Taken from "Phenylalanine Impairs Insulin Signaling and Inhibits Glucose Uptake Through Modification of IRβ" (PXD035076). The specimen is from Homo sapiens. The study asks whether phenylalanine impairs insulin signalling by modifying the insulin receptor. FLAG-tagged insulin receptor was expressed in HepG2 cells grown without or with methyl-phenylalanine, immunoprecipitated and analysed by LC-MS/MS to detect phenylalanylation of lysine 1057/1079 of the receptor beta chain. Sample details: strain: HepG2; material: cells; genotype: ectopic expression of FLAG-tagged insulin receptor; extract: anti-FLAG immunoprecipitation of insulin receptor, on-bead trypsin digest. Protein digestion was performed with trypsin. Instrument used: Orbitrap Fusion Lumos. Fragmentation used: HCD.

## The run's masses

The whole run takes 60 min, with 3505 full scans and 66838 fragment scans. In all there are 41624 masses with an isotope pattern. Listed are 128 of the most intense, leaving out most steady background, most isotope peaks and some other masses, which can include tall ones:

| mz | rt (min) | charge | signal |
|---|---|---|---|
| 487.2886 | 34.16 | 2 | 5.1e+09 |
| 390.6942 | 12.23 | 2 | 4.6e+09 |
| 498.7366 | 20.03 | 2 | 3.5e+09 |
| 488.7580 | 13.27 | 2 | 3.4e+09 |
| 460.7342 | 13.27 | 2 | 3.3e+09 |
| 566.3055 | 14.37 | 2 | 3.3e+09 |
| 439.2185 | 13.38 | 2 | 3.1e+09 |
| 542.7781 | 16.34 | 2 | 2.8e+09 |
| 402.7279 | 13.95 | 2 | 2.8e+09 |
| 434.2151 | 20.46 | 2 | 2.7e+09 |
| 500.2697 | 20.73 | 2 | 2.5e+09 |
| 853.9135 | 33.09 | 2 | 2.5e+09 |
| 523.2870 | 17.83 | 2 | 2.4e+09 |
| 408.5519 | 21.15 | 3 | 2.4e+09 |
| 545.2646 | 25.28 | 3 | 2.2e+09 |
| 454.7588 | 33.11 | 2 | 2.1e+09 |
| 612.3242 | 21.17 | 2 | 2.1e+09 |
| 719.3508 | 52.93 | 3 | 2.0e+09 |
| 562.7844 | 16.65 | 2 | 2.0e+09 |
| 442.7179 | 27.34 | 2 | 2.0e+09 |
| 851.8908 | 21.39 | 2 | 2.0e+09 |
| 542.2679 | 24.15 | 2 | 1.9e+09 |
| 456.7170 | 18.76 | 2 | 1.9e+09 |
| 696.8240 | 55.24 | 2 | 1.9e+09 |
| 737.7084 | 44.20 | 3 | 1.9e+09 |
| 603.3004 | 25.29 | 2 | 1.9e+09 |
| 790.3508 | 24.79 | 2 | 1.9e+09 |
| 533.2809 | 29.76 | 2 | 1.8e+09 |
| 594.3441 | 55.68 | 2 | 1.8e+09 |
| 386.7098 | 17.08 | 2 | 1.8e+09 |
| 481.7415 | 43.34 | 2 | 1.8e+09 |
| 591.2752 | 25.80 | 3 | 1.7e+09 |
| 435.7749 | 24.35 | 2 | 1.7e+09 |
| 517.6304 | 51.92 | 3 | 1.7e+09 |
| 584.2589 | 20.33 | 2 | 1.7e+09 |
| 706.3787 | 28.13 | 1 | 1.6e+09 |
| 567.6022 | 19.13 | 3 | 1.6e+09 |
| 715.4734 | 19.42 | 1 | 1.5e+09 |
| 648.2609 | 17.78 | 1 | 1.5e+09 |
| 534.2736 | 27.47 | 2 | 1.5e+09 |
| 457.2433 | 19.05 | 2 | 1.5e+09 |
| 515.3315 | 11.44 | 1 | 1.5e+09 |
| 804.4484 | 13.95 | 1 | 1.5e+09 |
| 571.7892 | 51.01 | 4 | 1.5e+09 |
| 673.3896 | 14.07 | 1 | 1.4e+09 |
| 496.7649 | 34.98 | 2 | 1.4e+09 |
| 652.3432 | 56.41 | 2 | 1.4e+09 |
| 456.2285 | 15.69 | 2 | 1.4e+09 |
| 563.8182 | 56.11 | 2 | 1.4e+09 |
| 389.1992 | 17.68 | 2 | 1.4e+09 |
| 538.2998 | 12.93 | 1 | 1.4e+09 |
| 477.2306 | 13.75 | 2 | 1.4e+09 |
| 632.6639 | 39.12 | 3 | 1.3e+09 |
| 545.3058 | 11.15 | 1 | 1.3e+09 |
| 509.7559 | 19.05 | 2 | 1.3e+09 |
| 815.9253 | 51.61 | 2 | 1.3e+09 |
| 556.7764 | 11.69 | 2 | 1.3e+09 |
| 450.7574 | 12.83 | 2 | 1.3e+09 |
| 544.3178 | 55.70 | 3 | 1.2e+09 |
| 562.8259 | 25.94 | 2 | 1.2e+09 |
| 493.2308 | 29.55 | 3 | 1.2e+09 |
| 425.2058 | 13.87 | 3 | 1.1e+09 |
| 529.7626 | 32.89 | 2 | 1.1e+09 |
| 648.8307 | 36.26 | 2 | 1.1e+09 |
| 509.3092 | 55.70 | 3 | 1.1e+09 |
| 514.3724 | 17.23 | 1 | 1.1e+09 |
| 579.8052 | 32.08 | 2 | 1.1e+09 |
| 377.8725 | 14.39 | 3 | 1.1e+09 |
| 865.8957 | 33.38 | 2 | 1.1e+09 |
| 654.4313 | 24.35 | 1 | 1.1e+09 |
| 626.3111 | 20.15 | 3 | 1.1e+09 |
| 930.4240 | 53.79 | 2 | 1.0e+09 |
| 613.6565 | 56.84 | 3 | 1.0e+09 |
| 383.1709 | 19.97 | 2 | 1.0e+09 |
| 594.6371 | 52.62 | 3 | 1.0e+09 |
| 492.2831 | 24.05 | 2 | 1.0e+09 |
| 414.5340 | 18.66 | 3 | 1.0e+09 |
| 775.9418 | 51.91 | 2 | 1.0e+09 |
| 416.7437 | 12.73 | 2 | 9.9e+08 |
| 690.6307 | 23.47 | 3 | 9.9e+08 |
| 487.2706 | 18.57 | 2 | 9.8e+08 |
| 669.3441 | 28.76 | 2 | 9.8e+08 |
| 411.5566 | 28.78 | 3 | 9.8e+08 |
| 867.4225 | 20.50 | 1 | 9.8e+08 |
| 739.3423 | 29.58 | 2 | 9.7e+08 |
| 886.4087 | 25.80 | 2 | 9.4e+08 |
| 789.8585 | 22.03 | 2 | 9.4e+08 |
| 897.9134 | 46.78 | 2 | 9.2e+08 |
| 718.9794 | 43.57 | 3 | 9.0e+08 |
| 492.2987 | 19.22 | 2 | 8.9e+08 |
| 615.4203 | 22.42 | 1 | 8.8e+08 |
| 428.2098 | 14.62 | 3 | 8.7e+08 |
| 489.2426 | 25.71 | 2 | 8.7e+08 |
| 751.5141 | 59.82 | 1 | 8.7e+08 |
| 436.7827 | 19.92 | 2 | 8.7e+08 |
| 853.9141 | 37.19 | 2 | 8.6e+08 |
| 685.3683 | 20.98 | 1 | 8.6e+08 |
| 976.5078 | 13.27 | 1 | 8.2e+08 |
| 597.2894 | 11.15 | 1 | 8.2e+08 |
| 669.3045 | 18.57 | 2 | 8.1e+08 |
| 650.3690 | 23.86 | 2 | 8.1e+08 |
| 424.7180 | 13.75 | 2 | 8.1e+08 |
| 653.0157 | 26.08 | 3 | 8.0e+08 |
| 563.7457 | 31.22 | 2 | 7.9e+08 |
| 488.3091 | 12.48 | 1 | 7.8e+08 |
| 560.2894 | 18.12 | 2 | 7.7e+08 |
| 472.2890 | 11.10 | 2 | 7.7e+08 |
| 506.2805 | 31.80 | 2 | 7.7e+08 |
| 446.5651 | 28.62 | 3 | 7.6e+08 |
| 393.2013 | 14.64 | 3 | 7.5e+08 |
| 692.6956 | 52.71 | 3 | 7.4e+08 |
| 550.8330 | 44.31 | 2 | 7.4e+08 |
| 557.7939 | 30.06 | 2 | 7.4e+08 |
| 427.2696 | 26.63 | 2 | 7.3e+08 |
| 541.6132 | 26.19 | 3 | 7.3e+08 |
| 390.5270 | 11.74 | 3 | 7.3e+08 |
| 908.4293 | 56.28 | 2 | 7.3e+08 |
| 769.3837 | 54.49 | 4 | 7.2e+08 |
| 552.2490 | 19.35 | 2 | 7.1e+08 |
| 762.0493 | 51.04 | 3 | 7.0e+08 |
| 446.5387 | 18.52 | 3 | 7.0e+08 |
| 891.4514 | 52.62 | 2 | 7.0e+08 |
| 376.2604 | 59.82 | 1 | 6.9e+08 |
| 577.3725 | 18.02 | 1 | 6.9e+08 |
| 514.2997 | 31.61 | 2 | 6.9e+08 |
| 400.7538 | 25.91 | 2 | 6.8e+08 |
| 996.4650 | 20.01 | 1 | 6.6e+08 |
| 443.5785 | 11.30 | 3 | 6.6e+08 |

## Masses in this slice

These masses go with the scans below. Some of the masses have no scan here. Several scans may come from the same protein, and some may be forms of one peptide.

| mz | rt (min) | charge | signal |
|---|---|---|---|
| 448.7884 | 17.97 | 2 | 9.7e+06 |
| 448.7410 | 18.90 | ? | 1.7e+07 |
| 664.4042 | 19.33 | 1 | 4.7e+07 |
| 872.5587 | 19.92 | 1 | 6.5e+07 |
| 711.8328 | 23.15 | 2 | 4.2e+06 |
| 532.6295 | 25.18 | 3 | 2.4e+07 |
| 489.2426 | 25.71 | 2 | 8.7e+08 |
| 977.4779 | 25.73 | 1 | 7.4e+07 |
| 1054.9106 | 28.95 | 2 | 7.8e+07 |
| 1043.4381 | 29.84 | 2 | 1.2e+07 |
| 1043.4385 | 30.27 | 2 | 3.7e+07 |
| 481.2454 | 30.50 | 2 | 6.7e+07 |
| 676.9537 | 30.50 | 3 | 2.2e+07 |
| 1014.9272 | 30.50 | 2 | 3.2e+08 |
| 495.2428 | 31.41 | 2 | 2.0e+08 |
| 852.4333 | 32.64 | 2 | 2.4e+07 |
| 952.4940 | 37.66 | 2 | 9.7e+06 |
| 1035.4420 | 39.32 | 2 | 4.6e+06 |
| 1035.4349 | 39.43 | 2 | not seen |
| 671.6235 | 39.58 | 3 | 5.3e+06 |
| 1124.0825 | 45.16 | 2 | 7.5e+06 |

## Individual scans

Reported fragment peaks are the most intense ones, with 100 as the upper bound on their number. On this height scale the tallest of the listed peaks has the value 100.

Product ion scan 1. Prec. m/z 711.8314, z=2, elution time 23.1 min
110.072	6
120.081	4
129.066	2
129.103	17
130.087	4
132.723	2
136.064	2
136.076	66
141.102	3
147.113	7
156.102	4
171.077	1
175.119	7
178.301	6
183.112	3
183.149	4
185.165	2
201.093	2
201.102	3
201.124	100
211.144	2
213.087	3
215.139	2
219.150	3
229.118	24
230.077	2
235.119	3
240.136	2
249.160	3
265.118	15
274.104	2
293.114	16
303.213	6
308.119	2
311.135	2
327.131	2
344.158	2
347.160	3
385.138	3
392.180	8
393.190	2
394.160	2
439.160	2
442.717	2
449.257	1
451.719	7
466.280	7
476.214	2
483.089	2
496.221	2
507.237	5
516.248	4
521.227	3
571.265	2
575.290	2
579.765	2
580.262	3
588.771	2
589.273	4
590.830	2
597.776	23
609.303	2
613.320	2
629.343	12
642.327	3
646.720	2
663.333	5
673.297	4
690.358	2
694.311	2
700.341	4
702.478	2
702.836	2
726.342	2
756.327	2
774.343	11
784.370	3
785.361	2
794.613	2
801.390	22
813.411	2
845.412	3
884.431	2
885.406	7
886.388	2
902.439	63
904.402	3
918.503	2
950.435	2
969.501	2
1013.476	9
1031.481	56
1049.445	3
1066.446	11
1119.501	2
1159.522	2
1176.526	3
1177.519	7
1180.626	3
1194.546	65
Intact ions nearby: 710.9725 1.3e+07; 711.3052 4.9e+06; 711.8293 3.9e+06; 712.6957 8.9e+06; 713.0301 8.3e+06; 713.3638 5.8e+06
Peptide call: DIYETD[Carbamidomethyl]YYRK 0.90
Ion assignments: 129.103 is y1-H2O | 130.087 is y1-NH3 | 136.076 is immonium Y | 147.113 is y1 | 201.124 is a2 | 229.118 is b2 | 265.118 is internal YE-CO | 274.104 is internal TD[Carbamidomethyl] | 293.114 is internal YE | 303.213 is y2 | 392.180 is b3 | 394.160 is internal YET | 442.717 is y6-H2O++ | 449.257 is y3-NH3 | 451.719 is y6++ | 466.280 is y3 | 507.237 is y7-H2O++ | 516.248 is y7++ | 521.227 is b4 | 588.771 is y8-H2O++ | 597.776 is y8++ | 629.343 is y4 | 702.836 is precursor-H2O++ | 784.370 is y5-NH3 | 801.390 is y5 | 884.431 is y6-H2O | 885.406 is y6-NH3 | 902.439 is y6 | 1013.476 is y7-H2O | 1031.481 is y7 | 1176.526 is y8-H2O | 1177.519 is y8-NH3 | 1194.546 is y8

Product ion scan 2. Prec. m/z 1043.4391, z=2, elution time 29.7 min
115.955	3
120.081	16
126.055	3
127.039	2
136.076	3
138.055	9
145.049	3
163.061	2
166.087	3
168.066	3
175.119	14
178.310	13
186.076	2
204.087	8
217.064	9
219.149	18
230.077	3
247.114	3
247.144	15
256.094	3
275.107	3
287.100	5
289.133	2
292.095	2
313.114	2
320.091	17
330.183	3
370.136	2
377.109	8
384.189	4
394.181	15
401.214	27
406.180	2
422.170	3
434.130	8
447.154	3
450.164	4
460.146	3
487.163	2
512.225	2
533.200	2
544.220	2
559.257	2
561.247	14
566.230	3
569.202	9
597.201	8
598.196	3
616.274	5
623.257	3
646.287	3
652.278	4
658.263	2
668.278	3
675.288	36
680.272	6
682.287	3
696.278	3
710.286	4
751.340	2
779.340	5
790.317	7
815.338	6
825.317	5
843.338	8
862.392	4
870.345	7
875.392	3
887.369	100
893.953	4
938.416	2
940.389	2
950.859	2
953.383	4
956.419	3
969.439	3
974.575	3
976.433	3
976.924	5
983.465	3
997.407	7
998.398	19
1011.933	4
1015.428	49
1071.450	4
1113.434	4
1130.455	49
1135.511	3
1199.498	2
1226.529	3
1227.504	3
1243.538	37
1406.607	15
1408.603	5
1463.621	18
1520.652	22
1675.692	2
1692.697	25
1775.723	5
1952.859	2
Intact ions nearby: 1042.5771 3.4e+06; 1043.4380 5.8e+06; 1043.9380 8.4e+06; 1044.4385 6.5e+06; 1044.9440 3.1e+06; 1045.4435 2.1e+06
Peptide call: FVM[Oxidation]D[Carbamidomethyl]GGYLDQPDNC[Carbamidomethyl]PER 0.90
Ion assignments: 120.081 is immonium F | 136.076 is immonium Y | 175.119 is y1 | 219.149 is a2 | 230.077 is internal D[Carbamidomethyl]G | 247.144 is b2 | 287.100 is internal D[Carbamidomethyl]GG | 292.095 is internal M[Oxidation]D[Carbamidomethyl]-CO | 320.091 is internal M[Oxidation]D[Carbamidomethyl] | 330.183 is b3-CH4SO | 384.189 is y3-NH3 | 394.181 is b3 | 401.214 is y3 | 450.164 is internal D[Carbamidomethyl]GGY | 487.163 is internal PDNC[Carbamidomethyl] | 544.220 is y4-NH3 | 561.247 is y4 | 566.230 is b4 | 616.274 is b6-CH4SO | 623.257 is b5 | 652.278 is a6 | 658.263 is y5-NH3 | 675.288 is y5 | 680.272 is b6 | 779.340 is b7-CH4SO | 790.317 is y6 | 815.338 is a7 | 825.317 is b7-H2O | 843.338 is b7 | 870.345 is y7-NH3 | 887.369 is y7 | 938.416 is b8-H2O | 956.419 is b8 | 997.407 is y8-H2O | 998.398 is y8-NH3 | 1015.428 is y8 | 1071.450 is b9 | 1113.434 is y9-NH3 | 1130.455 is y9 | 1135.511 is b10-CH4SO | 1199.498 is b10 | 1243.538 is y10 | 1406.607 is y11 | 1463.621 is y12 | 1520.652 is y13 | 1692.697 is y14 | 1775.723 is y15-CH4SO

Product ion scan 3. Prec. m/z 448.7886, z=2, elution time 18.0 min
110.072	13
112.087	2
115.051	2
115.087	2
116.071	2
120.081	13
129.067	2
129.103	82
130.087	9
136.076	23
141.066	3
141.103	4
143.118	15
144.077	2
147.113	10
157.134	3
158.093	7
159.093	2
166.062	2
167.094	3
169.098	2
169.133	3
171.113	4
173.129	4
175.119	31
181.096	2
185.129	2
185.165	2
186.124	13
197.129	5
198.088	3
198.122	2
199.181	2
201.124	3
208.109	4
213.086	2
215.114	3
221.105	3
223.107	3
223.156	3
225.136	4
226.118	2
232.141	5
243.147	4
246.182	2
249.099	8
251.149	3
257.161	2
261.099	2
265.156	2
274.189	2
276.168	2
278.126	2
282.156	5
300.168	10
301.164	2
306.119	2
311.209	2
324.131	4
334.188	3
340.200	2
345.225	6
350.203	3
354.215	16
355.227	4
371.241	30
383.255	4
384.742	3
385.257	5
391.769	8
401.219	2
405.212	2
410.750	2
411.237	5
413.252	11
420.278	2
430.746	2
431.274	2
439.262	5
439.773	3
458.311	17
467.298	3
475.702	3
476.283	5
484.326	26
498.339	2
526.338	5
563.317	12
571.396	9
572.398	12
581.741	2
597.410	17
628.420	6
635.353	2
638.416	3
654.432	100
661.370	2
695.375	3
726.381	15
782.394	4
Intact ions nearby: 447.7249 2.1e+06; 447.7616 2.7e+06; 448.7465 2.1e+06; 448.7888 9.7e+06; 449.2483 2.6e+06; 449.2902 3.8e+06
Peptide call: GGKGLLPVR 0.99
Ion assignments: 112.087 is immonium R-NH3 | 115.051 is b2 | 143.118 is internal GL-CO | 158.093 is y1-NH3 | 169.133 is internal PV-CO | 171.113 is internal GL | 175.119 is y1 | 186.124 is internal GK | 197.129 is internal PV | 198.122 is b5-H2O++ | 225.136 is b3-H2O | 226.118 is b3-NH3 | 243.147 is b3 | 257.161 is y2-NH3 | 274.189 is y2 | 282.156 is b4-H2O | 300.168 is b4 | 354.215 is y3-NH3 | 371.241 is y3 | 383.255 is y7-NH3++ | 385.257 is a5 | 391.769 is y7++ | 413.252 is b5 | 420.278 is y8++ | 467.298 is y4-NH3 | 484.326 is y4 | 498.339 is a6 | 526.338 is b6 | 597.410 is y5 | 654.432 is y6

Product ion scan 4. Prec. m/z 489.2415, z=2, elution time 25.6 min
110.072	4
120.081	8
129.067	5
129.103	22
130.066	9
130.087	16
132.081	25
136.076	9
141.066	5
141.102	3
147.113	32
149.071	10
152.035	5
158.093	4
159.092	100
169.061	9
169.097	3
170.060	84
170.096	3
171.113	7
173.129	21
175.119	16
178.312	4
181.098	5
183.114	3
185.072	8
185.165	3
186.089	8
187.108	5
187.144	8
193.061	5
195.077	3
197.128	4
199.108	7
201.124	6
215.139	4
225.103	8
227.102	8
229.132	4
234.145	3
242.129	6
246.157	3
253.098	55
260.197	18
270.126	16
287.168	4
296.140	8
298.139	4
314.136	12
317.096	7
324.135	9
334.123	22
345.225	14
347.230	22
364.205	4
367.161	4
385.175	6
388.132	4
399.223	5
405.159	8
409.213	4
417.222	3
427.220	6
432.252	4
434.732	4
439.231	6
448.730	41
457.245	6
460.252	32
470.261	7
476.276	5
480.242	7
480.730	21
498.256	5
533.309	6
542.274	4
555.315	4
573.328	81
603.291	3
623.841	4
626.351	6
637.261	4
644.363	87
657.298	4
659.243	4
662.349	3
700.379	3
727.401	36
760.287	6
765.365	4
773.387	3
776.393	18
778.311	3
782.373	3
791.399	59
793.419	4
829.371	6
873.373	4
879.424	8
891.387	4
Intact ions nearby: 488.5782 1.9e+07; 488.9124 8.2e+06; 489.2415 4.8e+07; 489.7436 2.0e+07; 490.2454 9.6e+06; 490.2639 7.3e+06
Peptide call: WM[Oxidation]APESLK 0.99
Ion assignments: 129.103 is y1-H2O | 130.087 is y1-NH3 | 147.113 is y1 | 159.092 is immonium W | 260.197 is y2 | 270.126 is b2-CH4SO | 287.168 is y5++ | 298.139 is internal APE | 314.136 is internal PES | 334.123 is b2 | 347.230 is y3 | 385.175 is internal APES | 405.159 is b3 | 427.220 is internal PESL | 457.245 is precursor-CH4SO++ | 476.276 is y4 | 480.242 is precursor-H2O++ | 480.730 is precursor-NH3++ | 555.315 is y5-H2O | 573.328 is y5 | 626.351 is y6-H2O | 644.363 is y6 | 727.401 is y7-CH4SO | 773.387 is y7-H2O | 791.399 is y7

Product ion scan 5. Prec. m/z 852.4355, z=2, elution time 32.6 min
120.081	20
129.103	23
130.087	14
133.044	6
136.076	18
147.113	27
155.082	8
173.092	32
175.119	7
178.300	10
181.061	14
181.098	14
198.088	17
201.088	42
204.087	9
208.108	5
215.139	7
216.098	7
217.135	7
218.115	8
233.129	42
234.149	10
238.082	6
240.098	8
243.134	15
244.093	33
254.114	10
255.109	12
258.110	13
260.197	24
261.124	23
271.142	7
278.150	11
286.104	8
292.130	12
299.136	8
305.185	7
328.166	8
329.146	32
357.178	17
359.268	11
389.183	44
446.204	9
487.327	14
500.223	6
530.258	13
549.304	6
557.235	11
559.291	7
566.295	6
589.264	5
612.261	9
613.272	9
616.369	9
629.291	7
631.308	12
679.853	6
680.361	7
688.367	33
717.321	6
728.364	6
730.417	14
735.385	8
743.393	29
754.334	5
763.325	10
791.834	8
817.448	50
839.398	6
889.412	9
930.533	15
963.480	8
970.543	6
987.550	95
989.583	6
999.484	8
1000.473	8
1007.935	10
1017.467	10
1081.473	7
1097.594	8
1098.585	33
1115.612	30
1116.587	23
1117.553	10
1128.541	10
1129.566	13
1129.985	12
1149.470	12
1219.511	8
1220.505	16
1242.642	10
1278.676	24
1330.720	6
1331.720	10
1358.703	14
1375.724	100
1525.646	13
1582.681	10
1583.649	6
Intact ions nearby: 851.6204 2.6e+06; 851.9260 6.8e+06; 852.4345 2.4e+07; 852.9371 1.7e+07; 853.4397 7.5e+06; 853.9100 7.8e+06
Peptide call: AEQPYQGLSNEQVLK 0.99
Ion assignments: 129.103 is y1-H2O | 130.087 is y1-NH3 | 136.076 is immonium Y | 147.113 is y1 | 173.092 is a2 | 201.088 is b2 | 216.098 is internal NE-CO | 233.129 is internal PY-CO | 240.098 is internal EQ-H2O | 244.093 is internal NE | 258.110 is internal EQ | 260.197 is y2 | 261.124 is internal PY | 292.130 is internal YQ | 329.146 is b3 | 357.178 is internal EQV | 359.268 is y3 | 389.183 is internal QPY | 446.204 is internal PYQG | 487.327 is y4 | 549.304 is y10-H2O++ | 559.291 is internal PYQGL | 589.264 is b5 | 616.369 is y5 | 679.853 is y12-NH3++ | 688.367 is y12++ | 717.321 is b6 | 730.417 is y6 | 743.393 is y13-H2O++ | 817.448 is y7 | 930.533 is y8 | 987.550 is y9 | 1097.594 is y10-H2O | 1098.585 is y10-NH3 | 1115.612 is y10 | 1278.676 is y11 | 1358.703 is y12-NH3 | 1375.724 is y12

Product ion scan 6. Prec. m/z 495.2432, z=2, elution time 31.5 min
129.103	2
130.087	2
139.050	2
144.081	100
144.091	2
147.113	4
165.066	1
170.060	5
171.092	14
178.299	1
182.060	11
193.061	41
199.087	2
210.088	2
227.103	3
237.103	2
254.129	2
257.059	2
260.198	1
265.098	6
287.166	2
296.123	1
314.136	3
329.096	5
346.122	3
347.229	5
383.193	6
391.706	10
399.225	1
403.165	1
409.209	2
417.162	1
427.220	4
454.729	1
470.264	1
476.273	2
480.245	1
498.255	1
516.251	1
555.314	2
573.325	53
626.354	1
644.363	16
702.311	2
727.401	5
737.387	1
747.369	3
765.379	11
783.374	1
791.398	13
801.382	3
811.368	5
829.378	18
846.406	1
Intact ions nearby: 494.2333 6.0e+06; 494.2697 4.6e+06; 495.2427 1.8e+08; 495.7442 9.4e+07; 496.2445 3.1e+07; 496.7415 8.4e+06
Compared with scan 4, this peptide measures about 12.00 Da heavier. Recurring here: scan 4's y1, y2, y3, y4, y5, y5++ and y6. Moved by the same mass: scan 4's b2 to 346.122, b3 to 417.162.
Peptide call: [Formyl]-WMAPESLK 0.60
Ion assignments: 129.103 is y1-H2O | 130.087 is y1-NH3 | 147.113 is y1 | 260.198 is y2 | 287.166 is y5++ | 296.123 is internal PES-H2O | 314.136 is internal PES | 346.122 is b2 | 347.229 is y3 | 417.162 is b3 | 427.220 is internal PESL | 476.273 is y4 | 555.314 is y5-H2O | 573.325 is y5 | 626.354 is y6-H2O | 644.363 is y6

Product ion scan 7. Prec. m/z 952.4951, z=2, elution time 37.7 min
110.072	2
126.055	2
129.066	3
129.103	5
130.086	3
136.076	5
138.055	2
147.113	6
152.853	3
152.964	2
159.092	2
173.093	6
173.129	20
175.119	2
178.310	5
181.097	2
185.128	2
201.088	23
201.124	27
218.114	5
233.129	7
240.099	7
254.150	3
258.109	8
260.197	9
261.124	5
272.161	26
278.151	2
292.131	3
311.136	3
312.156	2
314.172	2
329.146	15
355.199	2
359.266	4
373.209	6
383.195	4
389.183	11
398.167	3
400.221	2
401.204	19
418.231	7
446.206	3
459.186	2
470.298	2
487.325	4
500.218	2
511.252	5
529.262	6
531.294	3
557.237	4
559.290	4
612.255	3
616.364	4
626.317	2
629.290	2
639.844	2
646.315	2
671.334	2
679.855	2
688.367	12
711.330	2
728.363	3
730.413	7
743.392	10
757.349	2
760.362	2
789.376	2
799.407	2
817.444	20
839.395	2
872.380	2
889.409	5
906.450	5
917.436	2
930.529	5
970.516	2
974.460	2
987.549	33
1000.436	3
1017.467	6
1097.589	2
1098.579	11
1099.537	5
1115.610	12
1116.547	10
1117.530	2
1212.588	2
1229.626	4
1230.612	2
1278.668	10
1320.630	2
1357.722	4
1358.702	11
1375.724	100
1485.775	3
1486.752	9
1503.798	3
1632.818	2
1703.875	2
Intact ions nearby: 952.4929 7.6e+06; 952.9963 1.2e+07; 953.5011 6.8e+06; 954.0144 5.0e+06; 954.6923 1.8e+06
Relative to scan 5, the neutral mass is about 200.12 Da heavier. Shared peaks include scan 5's y6, y7, y8, y9, y10, y11, y12 and y12++. Moved by the same mass: that scan's b2 to 401.204 (b4 here), b3 to 529.262 (b5 here), b5 to 789.376 (b7 here), b6 to 917.436 (b8 here).
Peptide call: SLAEQPYQGLSNEQVLK 0.99
Ion assignments: 129.103 is y1-H2O | 130.086 is y1-NH3 | 136.076 is immonium Y | 147.113 is y1 | 173.093 is internal AE-CO | 173.129 is a2 | 185.128 is internal LA | 201.088 is internal AE | 201.124 is b2 | 233.129 is internal PY-CO | 240.099 is internal EQ-H2O | 254.150 is b3-H2O | 258.109 is internal EQ | 260.197 is y2 | 261.124 is internal PY | 272.161 is b3 | 292.131 is internal YQ | 311.136 is internal AEQ-H2O | 314.172 is internal LAE | 329.146 is internal AEQ | 359.266 is y3 | 373.209 is a4 | 383.195 is b4-H2O | 389.183 is internal QPY | 401.204 is b4 | 446.206 is internal PYQG | 459.186 is internal SNEQ | 470.298 is y4-NH3 | 487.325 is y4 | 511.252 is b5-H2O | 529.262 is b5 | 559.290 is internal PYQGL | 616.364 is y5 | 626.317 is b6 | 639.844 is y11++ | 679.855 is y12-NH3++ | 688.367 is y12++ | 730.413 is y6 | 743.392 is y13-H2O++ | 789.376 is b7 | 817.444 is y7 | 917.436 is b8 | 930.529 is y8 | 970.516 is y9-NH3 | 974.460 is b9 | 987.549 is y9 | 1097.589 is y10-H2O | 1098.579 is y10-NH3 | 1115.610 is y10 | 1278.668 is y11 | 1357.722 is y12-H2O | 1358.702 is y12-NH3 | 1375.724 is y12 | 1485.775 is y13-H2O | 1486.752 is y13-NH3 | 1503.798 is y13 | 1632.818 is y14 | 1703.875 is y15

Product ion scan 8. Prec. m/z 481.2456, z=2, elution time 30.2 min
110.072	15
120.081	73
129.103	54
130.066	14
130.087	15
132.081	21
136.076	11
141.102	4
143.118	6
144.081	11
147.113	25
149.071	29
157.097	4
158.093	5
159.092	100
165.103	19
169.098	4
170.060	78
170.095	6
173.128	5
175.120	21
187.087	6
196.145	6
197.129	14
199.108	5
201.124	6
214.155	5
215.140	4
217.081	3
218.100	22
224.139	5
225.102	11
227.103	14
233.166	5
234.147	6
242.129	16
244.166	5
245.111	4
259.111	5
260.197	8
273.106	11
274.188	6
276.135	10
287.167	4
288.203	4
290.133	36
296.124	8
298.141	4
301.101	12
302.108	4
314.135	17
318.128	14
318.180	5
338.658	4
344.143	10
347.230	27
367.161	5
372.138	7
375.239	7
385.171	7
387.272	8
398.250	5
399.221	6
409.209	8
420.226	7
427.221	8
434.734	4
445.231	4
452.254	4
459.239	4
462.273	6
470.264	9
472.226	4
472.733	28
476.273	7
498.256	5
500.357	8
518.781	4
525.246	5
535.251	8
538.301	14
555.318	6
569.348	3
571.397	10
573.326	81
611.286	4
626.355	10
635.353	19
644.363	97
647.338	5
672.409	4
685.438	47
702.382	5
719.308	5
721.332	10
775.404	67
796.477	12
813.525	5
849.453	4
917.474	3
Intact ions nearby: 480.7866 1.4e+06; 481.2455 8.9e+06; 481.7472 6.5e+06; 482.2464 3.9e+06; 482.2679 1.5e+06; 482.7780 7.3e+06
Relative to scan 4, the neutral mass is about 15.99 Da lighter. Recurring here: scan 4's y1, y2, y3, y4, y5, y5++ and y6. Shifted by that mass: that scan's b2 to 318.128, y7 to 775.404.
Peptide call: WMAPESLK 0.99
Ion assignments: 129.103 is y1-H2O | 130.087 is y1-NH3 | 147.113 is y1 | 159.092 is immonium W | 260.197 is y2 | 287.167 is y5++ | 290.133 is a2 | 296.124 is internal PES-H2O | 298.141 is internal APE | 314.135 is internal PES | 318.128 is b2 | 347.230 is y3 | 385.171 is internal APES | 427.221 is internal PESL | 472.733 is precursor-NH3++ | 476.273 is y4 | 555.318 is y5-H2O | 573.326 is y5 | 626.355 is y6-H2O | 644.363 is y6 | 775.404 is y7
Likely co-fragmented peptide: FQNALLVR (2+), giving 175.120 is y1 | 274.188 is y2 | 276.135 is b2 | 387.272 is y3 | 500.357 is y4 | 571.397 is y5 | 685.438 is y6

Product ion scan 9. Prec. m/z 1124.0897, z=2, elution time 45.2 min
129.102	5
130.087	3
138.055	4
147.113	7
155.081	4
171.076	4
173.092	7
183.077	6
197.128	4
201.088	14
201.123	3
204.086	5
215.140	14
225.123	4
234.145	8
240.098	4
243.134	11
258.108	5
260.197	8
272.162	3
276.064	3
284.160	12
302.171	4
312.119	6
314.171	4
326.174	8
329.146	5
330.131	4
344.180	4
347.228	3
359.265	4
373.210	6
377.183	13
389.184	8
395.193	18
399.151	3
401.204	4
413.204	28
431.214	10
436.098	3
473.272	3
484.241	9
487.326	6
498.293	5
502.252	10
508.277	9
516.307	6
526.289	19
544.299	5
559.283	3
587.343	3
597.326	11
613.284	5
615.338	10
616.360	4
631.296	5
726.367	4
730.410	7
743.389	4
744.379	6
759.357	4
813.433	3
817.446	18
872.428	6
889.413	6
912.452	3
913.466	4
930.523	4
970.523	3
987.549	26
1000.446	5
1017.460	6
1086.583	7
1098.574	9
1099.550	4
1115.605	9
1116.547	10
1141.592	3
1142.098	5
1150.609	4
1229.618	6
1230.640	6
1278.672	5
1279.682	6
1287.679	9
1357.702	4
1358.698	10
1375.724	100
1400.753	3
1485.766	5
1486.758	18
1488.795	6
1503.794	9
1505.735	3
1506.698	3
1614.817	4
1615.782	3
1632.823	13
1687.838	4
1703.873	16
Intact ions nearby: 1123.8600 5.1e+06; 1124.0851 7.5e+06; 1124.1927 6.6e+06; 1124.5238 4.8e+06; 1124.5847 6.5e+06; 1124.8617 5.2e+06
Against scan 7, this peptide measures about 343.19 Da heavier. Recurring here: that scan's y8, y9, y10, y11, y12, y13, y14 and y15. Moved by the same mass: that scan's b2 to 544.299 (b5 here), b3 to 615.338 (b6 here), b4 to 744.379 (b7 here).
Peptide call: EITSLAEQPYQGLSNEQVLK 0.90
Ion assignments: 129.102 is y1-H2O | 130.087 is y1-NH3 | 147.113 is y1 | 173.092 is internal AE-CO | 183.077 is internal AE-H2O | 201.088 is internal AE | 201.123 is internal SL | 215.140 is a2 | 225.123 is b2-H2O | 240.098 is internal EQ-H2O | 243.134 is b2 | 258.108 is internal EQ | 260.197 is y2 | 272.162 is internal SLA | 284.160 is internal ITS-H2O | 302.171 is internal ITS | 314.171 is internal LAE | 326.174 is b3-H2O | 329.146 is internal AEQ | 344.180 is b3 | 359.265 is y3 | 373.210 is internal TSLA | 389.184 is internal QPY | 401.204 is internal SLAE | 413.204 is b4-H2O | 431.214 is b4 | 487.326 is y4 | 516.307 is a5 | 526.289 is b5-H2O | 544.299 is b5 | 587.343 is a6 | 597.326 is b6-H2O | 615.338 is b6 | 726.367 is b7-H2O | 730.410 is y6 | 743.389 is y13-H2O++ | 744.379 is b7 | 817.446 is y7 | 930.523 is y8 | 970.523 is y9-NH3 | 987.549 is y9 | 1098.574 is y10-NH3 | 1115.605 is y10 | 1278.672 is y11 | 1279.682 is y11 13C | 1357.702 is y12-H2O | 1358.698 is y12-NH3 | 1375.724 is y12 | 1485.766 is y13-H2O | 1486.758 is y13-NH3 | 1503.794 is y13 | 1614.817 is y14-H2O | 1632.823 is y14 | 1703.873 is y15

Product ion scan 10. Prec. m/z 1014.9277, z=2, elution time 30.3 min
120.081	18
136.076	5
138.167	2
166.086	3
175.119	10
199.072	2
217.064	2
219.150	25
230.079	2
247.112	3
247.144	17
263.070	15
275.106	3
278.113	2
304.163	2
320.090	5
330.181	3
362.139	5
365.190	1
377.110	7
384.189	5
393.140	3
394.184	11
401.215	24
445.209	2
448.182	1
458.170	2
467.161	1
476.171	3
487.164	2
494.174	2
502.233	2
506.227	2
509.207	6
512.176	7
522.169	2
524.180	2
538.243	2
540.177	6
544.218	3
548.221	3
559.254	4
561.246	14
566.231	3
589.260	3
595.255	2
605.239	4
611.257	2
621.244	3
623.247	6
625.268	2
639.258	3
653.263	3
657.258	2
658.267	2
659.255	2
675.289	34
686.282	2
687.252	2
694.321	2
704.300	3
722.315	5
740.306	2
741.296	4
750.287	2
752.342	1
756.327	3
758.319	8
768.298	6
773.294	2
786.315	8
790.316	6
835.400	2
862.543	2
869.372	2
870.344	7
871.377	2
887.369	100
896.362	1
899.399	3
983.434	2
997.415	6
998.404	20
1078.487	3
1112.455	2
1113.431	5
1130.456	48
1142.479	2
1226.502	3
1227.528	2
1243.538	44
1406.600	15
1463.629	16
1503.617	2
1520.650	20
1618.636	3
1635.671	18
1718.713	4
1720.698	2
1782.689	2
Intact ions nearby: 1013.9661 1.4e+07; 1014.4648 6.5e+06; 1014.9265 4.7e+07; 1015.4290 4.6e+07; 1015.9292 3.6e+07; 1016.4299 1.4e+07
Relative to scan 2, this peptide measures about 57.02 Da lighter. The peaks in common include that scan's y5, y6, y7, y9, y10, y11, y12 and y13. Shifted by that mass: that scan's b4 to 509.207, b5 to 566.231, b6 to 623.247, b7 to 786.315, b8 to 899.399.
Peptide call: FVM[Oxidation]DGGYLDQPDNC[Carbamidomethyl]PER 0.99
Ion assignments: 120.081 is immonium F | 136.076 is immonium Y | 175.119 is y1 | 219.150 is a2 | 230.079 is internal DN | 247.112 is internal VM[Oxidation] | 247.144 is b2 | 263.070 is internal M[Oxidation]D | 278.113 is internal GGY | 304.163 is y2 | 320.090 is internal M[Oxidation]DG | 330.181 is b3-CH4SO | 362.139 is internal VM[Oxidation]D | 384.189 is y3-NH3 | 393.140 is internal DGGY | 394.184 is b3 | 401.215 is y3 | 445.209 is b4-CH4SO | 487.164 is internal PDNC[Carbamidomethyl] | 502.233 is b5-CH4SO | 509.207 is b4 | 544.218 is y4-NH3 | 548.221 is b5-H2O | 559.254 is b6-CH4SO | 561.246 is y4 | 566.231 is b5 | 595.255 is a6 | 605.239 is b6-H2O | 623.247 is b6 | 658.267 is y5-NH3 | 675.289 is y5 | 722.315 is b7-CH4SO | 758.319 is a7 | 768.298 is b7-H2O | 773.294 is y6-NH3 | 786.315 is b7 | 790.316 is y6 | 835.400 is b8-CH4SO | 870.344 is y7-NH3 | 887.369 is y7 | 899.399 is b8 | 997.415 is y8-H2O | 998.404 is y8-NH3 | 1078.487 is b10-CH4SO | 1112.455 is y9-H2O | 1113.431 is y9-NH3 | 1130.456 is y9 | 1142.479 is b10 | 1226.502 is y10-NH3 | 1243.538 is y10 | 1406.600 is y11 | 1463.629 is y12 | 1503.617 is y13-NH3 | 1520.650 is y13 | 1618.636 is y14-NH3 | 1635.671 is y14 | 1718.713 is y15-CH4SO

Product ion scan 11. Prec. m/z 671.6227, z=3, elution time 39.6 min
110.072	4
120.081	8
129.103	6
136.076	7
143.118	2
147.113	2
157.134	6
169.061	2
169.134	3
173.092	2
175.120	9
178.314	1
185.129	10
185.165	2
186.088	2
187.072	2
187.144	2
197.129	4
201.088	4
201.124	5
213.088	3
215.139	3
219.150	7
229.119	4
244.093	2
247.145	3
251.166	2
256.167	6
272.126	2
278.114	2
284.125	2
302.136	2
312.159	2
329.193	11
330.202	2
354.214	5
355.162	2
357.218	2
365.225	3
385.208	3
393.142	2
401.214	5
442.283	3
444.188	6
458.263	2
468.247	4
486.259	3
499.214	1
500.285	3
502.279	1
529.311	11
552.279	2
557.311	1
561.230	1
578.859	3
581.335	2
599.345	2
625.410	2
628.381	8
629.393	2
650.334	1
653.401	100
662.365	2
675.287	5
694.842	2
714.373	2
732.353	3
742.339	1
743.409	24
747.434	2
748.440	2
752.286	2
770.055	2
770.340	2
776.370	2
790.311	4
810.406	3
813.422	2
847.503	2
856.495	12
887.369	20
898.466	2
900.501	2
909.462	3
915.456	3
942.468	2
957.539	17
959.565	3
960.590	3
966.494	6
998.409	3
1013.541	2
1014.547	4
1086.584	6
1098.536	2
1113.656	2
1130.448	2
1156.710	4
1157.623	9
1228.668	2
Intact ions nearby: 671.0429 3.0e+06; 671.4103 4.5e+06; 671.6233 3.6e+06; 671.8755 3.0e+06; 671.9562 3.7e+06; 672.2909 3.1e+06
Compared with scan 10, this peptide measures about 15.99 Da lighter. The peaks in common include that scan's b2, y1, y3, y5, y6, y7 and y9.
Peptide call: FVMDGGYLDQPDNC[Carbamidomethyl]PER 0.90
Ion assignments: 120.081 is immonium F | 136.076 is immonium Y | 175.120 is y1 | 219.150 is a2 | 247.145 is b2 | 401.214 is y3 | 444.188 is y7++ | 499.214 is y8-H2O++ | 675.287 is y5 | 790.311 is y6 | 887.369 is y7 | 998.409 is y8-NH3 | 1130.448 is y9

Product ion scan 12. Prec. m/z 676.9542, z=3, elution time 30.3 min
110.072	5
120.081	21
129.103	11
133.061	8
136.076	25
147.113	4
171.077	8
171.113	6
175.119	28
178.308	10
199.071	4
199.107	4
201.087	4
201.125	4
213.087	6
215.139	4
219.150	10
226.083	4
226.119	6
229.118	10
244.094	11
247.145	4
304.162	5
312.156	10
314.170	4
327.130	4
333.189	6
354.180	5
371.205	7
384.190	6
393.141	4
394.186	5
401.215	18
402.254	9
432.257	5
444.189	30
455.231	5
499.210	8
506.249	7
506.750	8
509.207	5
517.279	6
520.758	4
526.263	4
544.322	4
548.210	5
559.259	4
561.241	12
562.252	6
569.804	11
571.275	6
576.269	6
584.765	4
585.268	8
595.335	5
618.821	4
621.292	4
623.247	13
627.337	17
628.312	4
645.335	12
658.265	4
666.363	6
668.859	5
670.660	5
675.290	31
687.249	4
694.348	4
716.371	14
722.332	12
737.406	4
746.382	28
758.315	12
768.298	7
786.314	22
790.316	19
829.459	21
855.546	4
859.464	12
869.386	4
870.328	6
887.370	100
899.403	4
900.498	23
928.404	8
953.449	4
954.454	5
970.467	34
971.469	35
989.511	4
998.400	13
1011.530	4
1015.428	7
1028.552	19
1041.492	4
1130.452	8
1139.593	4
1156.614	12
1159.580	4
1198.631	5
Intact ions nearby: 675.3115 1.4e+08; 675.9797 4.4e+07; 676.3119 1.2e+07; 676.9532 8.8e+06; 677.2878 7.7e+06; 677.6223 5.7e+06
Same neutral mass as scan 10, in a different charge state and at about the same time. Shared peaks include that scan's y1, y2, y3, y4, y5, y6, y7 and y9.
Peptide call: FVM[Oxidation]DGGYLDQPDNC[Carbamidomethyl]PER 0.99
Ion assignments: 120.081 is immonium F | 136.076 is immonium Y | 175.119 is y1 | 201.125 is internal LD-CO | 213.087 is internal PD | 219.150 is a2 | 226.119 is internal QP | 229.118 is internal LD | 244.094 is internal DQ | 247.145 is b2 | 304.162 is y2 | 327.130 is internal PDN | 384.190 is y3-NH3 | 393.141 is internal DGGY | 401.215 is y3 | 444.189 is y7++ | 499.210 is y8-H2O++ | 509.207 is b4 | 561.241 is y4 | 623.247 is b6 | 658.265 is y5-NH3 | 675.290 is y5 | 758.315 is a7 | 768.298 is b7-H2O | 786.314 is b7 | 790.316 is y6 | 887.370 is y7 | 899.403 is b8 | 998.400 is y8-NH3 | 1015.428 is y8 | 1130.452 is y9

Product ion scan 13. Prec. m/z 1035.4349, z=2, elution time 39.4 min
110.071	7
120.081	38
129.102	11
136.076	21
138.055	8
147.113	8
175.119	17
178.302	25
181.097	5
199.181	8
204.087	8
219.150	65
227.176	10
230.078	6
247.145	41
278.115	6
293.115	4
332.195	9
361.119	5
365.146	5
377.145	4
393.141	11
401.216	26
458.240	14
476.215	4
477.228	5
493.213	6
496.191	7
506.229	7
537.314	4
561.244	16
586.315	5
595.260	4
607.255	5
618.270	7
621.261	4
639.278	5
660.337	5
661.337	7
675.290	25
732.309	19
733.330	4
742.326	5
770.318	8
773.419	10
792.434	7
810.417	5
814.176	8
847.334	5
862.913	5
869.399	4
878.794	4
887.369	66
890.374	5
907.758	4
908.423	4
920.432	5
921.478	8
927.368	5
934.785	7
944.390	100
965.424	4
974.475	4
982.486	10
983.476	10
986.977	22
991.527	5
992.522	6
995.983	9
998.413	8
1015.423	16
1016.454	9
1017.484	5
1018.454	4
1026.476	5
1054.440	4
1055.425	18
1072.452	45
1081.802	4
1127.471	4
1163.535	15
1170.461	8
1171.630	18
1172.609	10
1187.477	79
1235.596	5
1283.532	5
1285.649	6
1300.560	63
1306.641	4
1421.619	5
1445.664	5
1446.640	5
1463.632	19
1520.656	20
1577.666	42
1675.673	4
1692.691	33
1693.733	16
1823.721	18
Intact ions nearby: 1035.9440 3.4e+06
Relative to scan 11, the neutral mass is about 57.01 Da heavier. Shared peaks include scan 11's b2, y1, y3 and y5. Shifted by that mass: scan 11's y6 to 847.334, y7 to 944.390, y9 to 1187.477.
Peptide call: FVMDGGYLDQPD[Carbamidomethyl]NC[Carbamidomethyl]PER 0.70
Ion assignments: 120.081 is immonium F | 136.076 is immonium Y | 175.119 is y1 | 219.150 is a2 | 230.078 is internal DGG | 247.145 is b2 | 278.115 is internal GGY | 361.119 is internal MDGG | 393.141 is internal DGGY | 401.216 is y3 | 493.213 is b4 | 561.244 is y4 | 607.255 is b6 | 675.290 is y5 | 732.309 is y11++ | 742.326 is a7 | 770.318 is b7 | 847.334 is y6 | 927.368 is y7-NH3 | 944.390 is y7 | 1054.440 is y8-H2O | 1055.425 is y8-NH3 | 1072.452 is y8 | 1170.461 is y9-NH3 | 1187.477 is y9 | 1283.532 is y10-NH3 | 1300.560 is y10 | 1463.632 is y11 | 1520.656 is y12 | 1577.666 is y13 | 1675.673 is y14-NH3 | 1692.691 is y14 | 1823.721 is y15

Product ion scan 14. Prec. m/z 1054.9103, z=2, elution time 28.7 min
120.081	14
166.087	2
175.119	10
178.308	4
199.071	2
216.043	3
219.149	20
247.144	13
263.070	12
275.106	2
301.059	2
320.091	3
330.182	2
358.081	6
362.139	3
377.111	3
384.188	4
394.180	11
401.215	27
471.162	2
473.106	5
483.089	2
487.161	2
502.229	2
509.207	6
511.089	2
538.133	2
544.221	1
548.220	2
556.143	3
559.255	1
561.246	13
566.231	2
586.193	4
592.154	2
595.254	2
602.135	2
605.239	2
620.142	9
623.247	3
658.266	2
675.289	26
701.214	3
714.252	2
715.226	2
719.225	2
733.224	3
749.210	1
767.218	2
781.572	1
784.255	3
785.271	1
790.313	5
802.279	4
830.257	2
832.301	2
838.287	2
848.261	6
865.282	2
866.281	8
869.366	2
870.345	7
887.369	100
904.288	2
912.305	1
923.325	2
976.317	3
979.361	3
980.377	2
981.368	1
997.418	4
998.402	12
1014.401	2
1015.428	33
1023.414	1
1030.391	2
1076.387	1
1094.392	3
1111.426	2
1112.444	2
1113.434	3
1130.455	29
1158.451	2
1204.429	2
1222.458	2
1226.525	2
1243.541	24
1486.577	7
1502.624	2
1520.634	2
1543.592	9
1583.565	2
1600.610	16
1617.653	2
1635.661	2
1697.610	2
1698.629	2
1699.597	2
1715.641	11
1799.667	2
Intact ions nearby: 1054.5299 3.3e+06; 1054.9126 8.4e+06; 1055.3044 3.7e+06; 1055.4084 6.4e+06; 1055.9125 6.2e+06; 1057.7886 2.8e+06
Against scan 2, this peptide measures about 22.94 Da heavier. Recurring here: scan 2's y3, y4, y5, y6, y7, y8, y9 and y10. Moved by the same mass: that scan's b7 to 866.281, b8 to 979.361, b9 to 1094.392, b10 to 1222.458, y12 to 1486.577 (y11 here).
Peptide call: FVM[Oxidation]DGGY[Phospho]LDQPDNC[Carbamidomethyl]PER 0.99
Ion assignments: 120.081 is immonium F | 175.119 is y1 | 216.043 is immonium Y(ph) | 219.149 is a2 | 247.144 is b2 | 263.070 is internal M[Oxidation]D | 301.059 is internal GY[Phospho] | 320.091 is internal M[Oxidation]DG | 330.182 is b3-CH4SO | 358.081 is internal GGY[Phospho] | 362.139 is internal VM[Oxidation]D | 377.111 is internal M[Oxidation]DGG | 384.188 is y3-NH3 | 394.180 is b3 | 401.215 is y3 | 471.162 is internal GGY[Phospho]L | 473.106 is internal DGGY[Phospho] | 487.161 is internal PDNC[Carbamidomethyl] | 502.229 is b5-CH4SO | 509.207 is b4 | 544.221 is y4-NH3 | 548.220 is b5-H2O | 559.255 is b6-CH4SO | 561.246 is y4 | 566.231 is b5 | 595.254 is a6 | 605.239 is b6-H2O | 623.247 is b6 | 658.266 is y5-NH3 | 675.289 is y5 | 790.313 is y6 | 802.279 is b7-CH4SO | 838.287 is a7 | 866.281 is b7 | 869.366 is y7-H2O | 870.345 is y7-NH3 | 887.369 is y7 | 923.325 is y15-NH3++ | 979.361 is b8 | 981.368 is y16++ | 997.418 is y8-H2O | 998.402 is y8-NH3 | 1015.428 is y8 | 1030.391 is b9-CH4SO | 1076.387 is b9-H2O | 1094.392 is b9 | 1112.444 is y9-H2O | 1113.434 is y9-NH3 | 1130.455 is y9 | 1158.451 is b10-CH4SO | 1222.458 is b10 | 1243.541 is y10 | 1486.577 is y11 | 1543.592 is y12 | 1600.610 is y13 | 1715.641 is y14

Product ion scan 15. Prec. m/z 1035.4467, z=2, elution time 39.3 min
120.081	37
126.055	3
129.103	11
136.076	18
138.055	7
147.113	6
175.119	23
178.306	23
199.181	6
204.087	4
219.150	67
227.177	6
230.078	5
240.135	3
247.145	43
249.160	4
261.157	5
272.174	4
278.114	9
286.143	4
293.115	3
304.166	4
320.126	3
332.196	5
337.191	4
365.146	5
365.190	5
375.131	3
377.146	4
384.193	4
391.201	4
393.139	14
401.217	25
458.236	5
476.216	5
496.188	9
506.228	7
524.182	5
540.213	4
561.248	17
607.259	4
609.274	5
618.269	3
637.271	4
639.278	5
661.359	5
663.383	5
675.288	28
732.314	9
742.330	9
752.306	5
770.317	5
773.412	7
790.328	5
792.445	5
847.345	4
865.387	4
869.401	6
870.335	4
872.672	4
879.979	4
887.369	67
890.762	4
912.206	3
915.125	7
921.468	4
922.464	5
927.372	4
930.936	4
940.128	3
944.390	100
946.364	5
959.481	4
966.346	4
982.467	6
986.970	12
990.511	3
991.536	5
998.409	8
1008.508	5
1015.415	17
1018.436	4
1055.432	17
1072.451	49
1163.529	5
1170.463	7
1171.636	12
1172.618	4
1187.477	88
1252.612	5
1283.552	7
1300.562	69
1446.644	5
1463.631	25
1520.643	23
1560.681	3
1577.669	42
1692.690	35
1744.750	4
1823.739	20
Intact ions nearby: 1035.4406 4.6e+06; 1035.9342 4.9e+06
Against scan 11, the neutral mass is about 57.03 Da heavier. Recurring here: that scan's b2, y1, y3 and y5. Shifted by that mass: that scan's y6 to 847.345, y7 to 944.390, y9 to 1187.477.
Peptide call: FVMDGGYLDQPD[Carbamidomethyl]NC[Carbamidomethyl]PER 0.70; else FVMDGGYLD[Carbamidomethyl]QPDNC[Carbamidomethyl]PER 0.05
The site of the modification is ambiguous.
Ion assignments under the best match: 120.081 is immonium F | 136.076 is immonium Y | 175.119 is y1 | 219.150 is a2 | 230.078 is internal DGG | 247.145 is b2 | 278.114 is internal GGY | 304.166 is y2 | 384.193 is y3-NH3 | 391.201 is internal GGYL | 393.139 is internal DGGY | 401.217 is y3 | 561.248 is y4 | 607.259 is b6 | 675.288 is y5 | 732.314 is y11++ | 742.330 is a7 | 752.306 is b7-H2O | 770.317 is b7 | 847.345 is y6 | 865.387 is b8-H2O | 927.372 is y7-NH3 | 944.390 is y7 | 1055.432 is y8-NH3 | 1072.451 is y8 | 1170.463 is y9-NH3 | 1187.477 is y9 | 1283.552 is y10-NH3 | 1300.562 is y10 | 1463.631 is y11 | 1520.643 is y12 | 1577.669 is y13 | 1692.690 is y14 | 1823.739 is y15

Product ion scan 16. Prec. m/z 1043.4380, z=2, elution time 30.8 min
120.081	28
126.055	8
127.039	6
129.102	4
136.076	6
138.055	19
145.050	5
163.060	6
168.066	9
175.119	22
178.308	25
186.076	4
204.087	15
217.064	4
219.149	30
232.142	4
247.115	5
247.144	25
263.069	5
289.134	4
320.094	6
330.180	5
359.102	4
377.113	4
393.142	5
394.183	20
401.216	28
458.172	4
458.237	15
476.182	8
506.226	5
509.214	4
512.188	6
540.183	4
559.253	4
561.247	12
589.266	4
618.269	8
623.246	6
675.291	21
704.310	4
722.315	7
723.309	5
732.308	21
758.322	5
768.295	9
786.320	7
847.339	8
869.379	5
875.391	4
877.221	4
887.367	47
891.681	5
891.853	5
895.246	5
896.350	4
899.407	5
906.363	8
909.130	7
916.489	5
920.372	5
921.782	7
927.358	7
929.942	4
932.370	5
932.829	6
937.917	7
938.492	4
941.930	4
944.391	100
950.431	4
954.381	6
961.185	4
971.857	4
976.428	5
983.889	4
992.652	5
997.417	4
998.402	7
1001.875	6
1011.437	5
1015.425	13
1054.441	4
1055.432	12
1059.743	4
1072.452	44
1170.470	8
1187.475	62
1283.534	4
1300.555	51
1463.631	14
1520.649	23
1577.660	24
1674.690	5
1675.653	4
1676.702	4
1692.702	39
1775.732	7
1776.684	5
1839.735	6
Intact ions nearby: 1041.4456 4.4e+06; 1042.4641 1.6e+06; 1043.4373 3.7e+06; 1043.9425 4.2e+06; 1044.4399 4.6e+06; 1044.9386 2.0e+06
The same precursor as scan 2. A modification may sit on another residue here, which would move the fragments between the two sites. Recurring here: scan 2's b2, b3, y1, y3, y4, y5 and y14.
Peptide call: FVM[Oxidation]DGGYLDQPD[Carbamidomethyl]NC[Carbamidomethyl]PER 0.55; else FVM[Oxidation]DGGYLDQPDNC[Carbamidomethyl]PE[Carbamidomethyl]R 0.15
The site of the modification is ambiguous.
Ion assignments under the best match: 120.081 is immonium F | 136.076 is immonium Y | 175.119 is y1 | 219.149 is a2 | 247.144 is b2 | 263.069 is internal M[Oxidation]D | 320.094 is internal M[Oxidation]DG | 330.180 is b3-CH4SO | 377.113 is internal M[Oxidation]DGG | 393.142 is internal DGGY | 394.183 is b3 | 401.216 is y3 | 509.214 is b4 | 559.253 is b6-CH4SO | 561.247 is y4 | 623.246 is b6 | 675.291 is y5 | 722.315 is b7-CH4SO | 723.309 is y11-H2O++ | 732.308 is y11++ | 758.322 is a7 | 768.295 is b7-H2O | 786.320 is b7 | 847.339 is y6 | 899.407 is b8 | 920.372 is y15++ | 927.358 is y7-NH3 | 944.391 is y7 | 950.431 is b9-CH4SO | 1011.437 is precursor-CH4SO++ | 1054.441 is y8-H2O | 1055.432 is y8-NH3 | 1072.452 is y8 | 1170.470 is y9-NH3 | 1187.475 is y9 | 1283.534 is y10-NH3 | 1300.555 is y10 | 1463.631 is y11 | 1520.649 is y12 | 1577.660 is y13 | 1674.690 is y14-H2O | 1675.653 is y14-NH3 | 1692.702 is y14 | 1775.732 is y15-CH4SO | 1839.735 is y15

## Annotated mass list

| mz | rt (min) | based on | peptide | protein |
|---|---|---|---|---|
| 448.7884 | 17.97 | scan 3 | GGKGLLPVR | INSR (or a close relative) |
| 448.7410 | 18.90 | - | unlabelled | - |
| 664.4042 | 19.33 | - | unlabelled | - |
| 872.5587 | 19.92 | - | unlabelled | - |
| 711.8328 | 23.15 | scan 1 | DIYETD[Carbamidomethyl]YYRK | INSR (or a close relative) |
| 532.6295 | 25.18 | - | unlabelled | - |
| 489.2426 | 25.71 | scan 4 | WM[Oxidation]APESLK | INSR (or a close relative) |
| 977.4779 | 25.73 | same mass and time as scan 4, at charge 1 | WM[Oxidation]APESLK | INSR (or a close relative) |
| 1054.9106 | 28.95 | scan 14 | FVM[Oxidation]DGGY[Phospho]LDQPDNC[Carbamidomethyl]PER | INSR |
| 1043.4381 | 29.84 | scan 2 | FVM[Oxidation]D[Carbamidomethyl]GGYLDQPDNC[Carbamidomethyl]PER | INSR |
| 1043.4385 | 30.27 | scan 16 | FVM[Oxidation]DGGYLDQPD[Carbamidomethyl]NC[Carbamidomethyl]PER (uncertain) | INSR, if the peptide is right |
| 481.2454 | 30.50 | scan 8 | WMAPESLK | INSR (or a close relative) |
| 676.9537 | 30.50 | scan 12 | FVM[Oxidation]DGGYLDQPDNC[Carbamidomethyl]PER | INSR |
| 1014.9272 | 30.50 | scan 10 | FVM[Oxidation]DGGYLDQPDNC[Carbamidomethyl]PER | INSR |
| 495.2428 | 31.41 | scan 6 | [Formyl]-WMAPESLK (uncertain) | INSR (or a close relative), if the peptide is right |
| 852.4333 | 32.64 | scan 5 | AEQPYQGLSNEQVLK | INSR (or a close relative) |
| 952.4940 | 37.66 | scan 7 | SLAEQPYQGLSNEQVLK | INSR |
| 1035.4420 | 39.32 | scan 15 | FVMDGGYLDQPD[Carbamidomethyl]NC[Carbamidomethyl]PER (uncertain) | INSR, if the peptide is right |
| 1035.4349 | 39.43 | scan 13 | FVMDGGYLDQPD[Carbamidomethyl]NC[Carbamidomethyl]PER (uncertain) | INSR, if the peptide is right |
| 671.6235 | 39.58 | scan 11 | FVMDGGYLDQPDNC[Carbamidomethyl]PER | INSR |
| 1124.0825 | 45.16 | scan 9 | EITSLAEQPYQGLSNEQVLK | INSR |

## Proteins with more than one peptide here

- Scans 1, 2, 3, 4, 5, 7, 8, 9, 10, 11, 12 and 14: 7 peptides of Insulin receptor (INSR, P06213). These scans cover residues 1183-1209 and 1228-1264 of its 1382 residues. 4 of the peptides could also come from a close relative. Scans 6, 13, 15 and 16 may belong here too.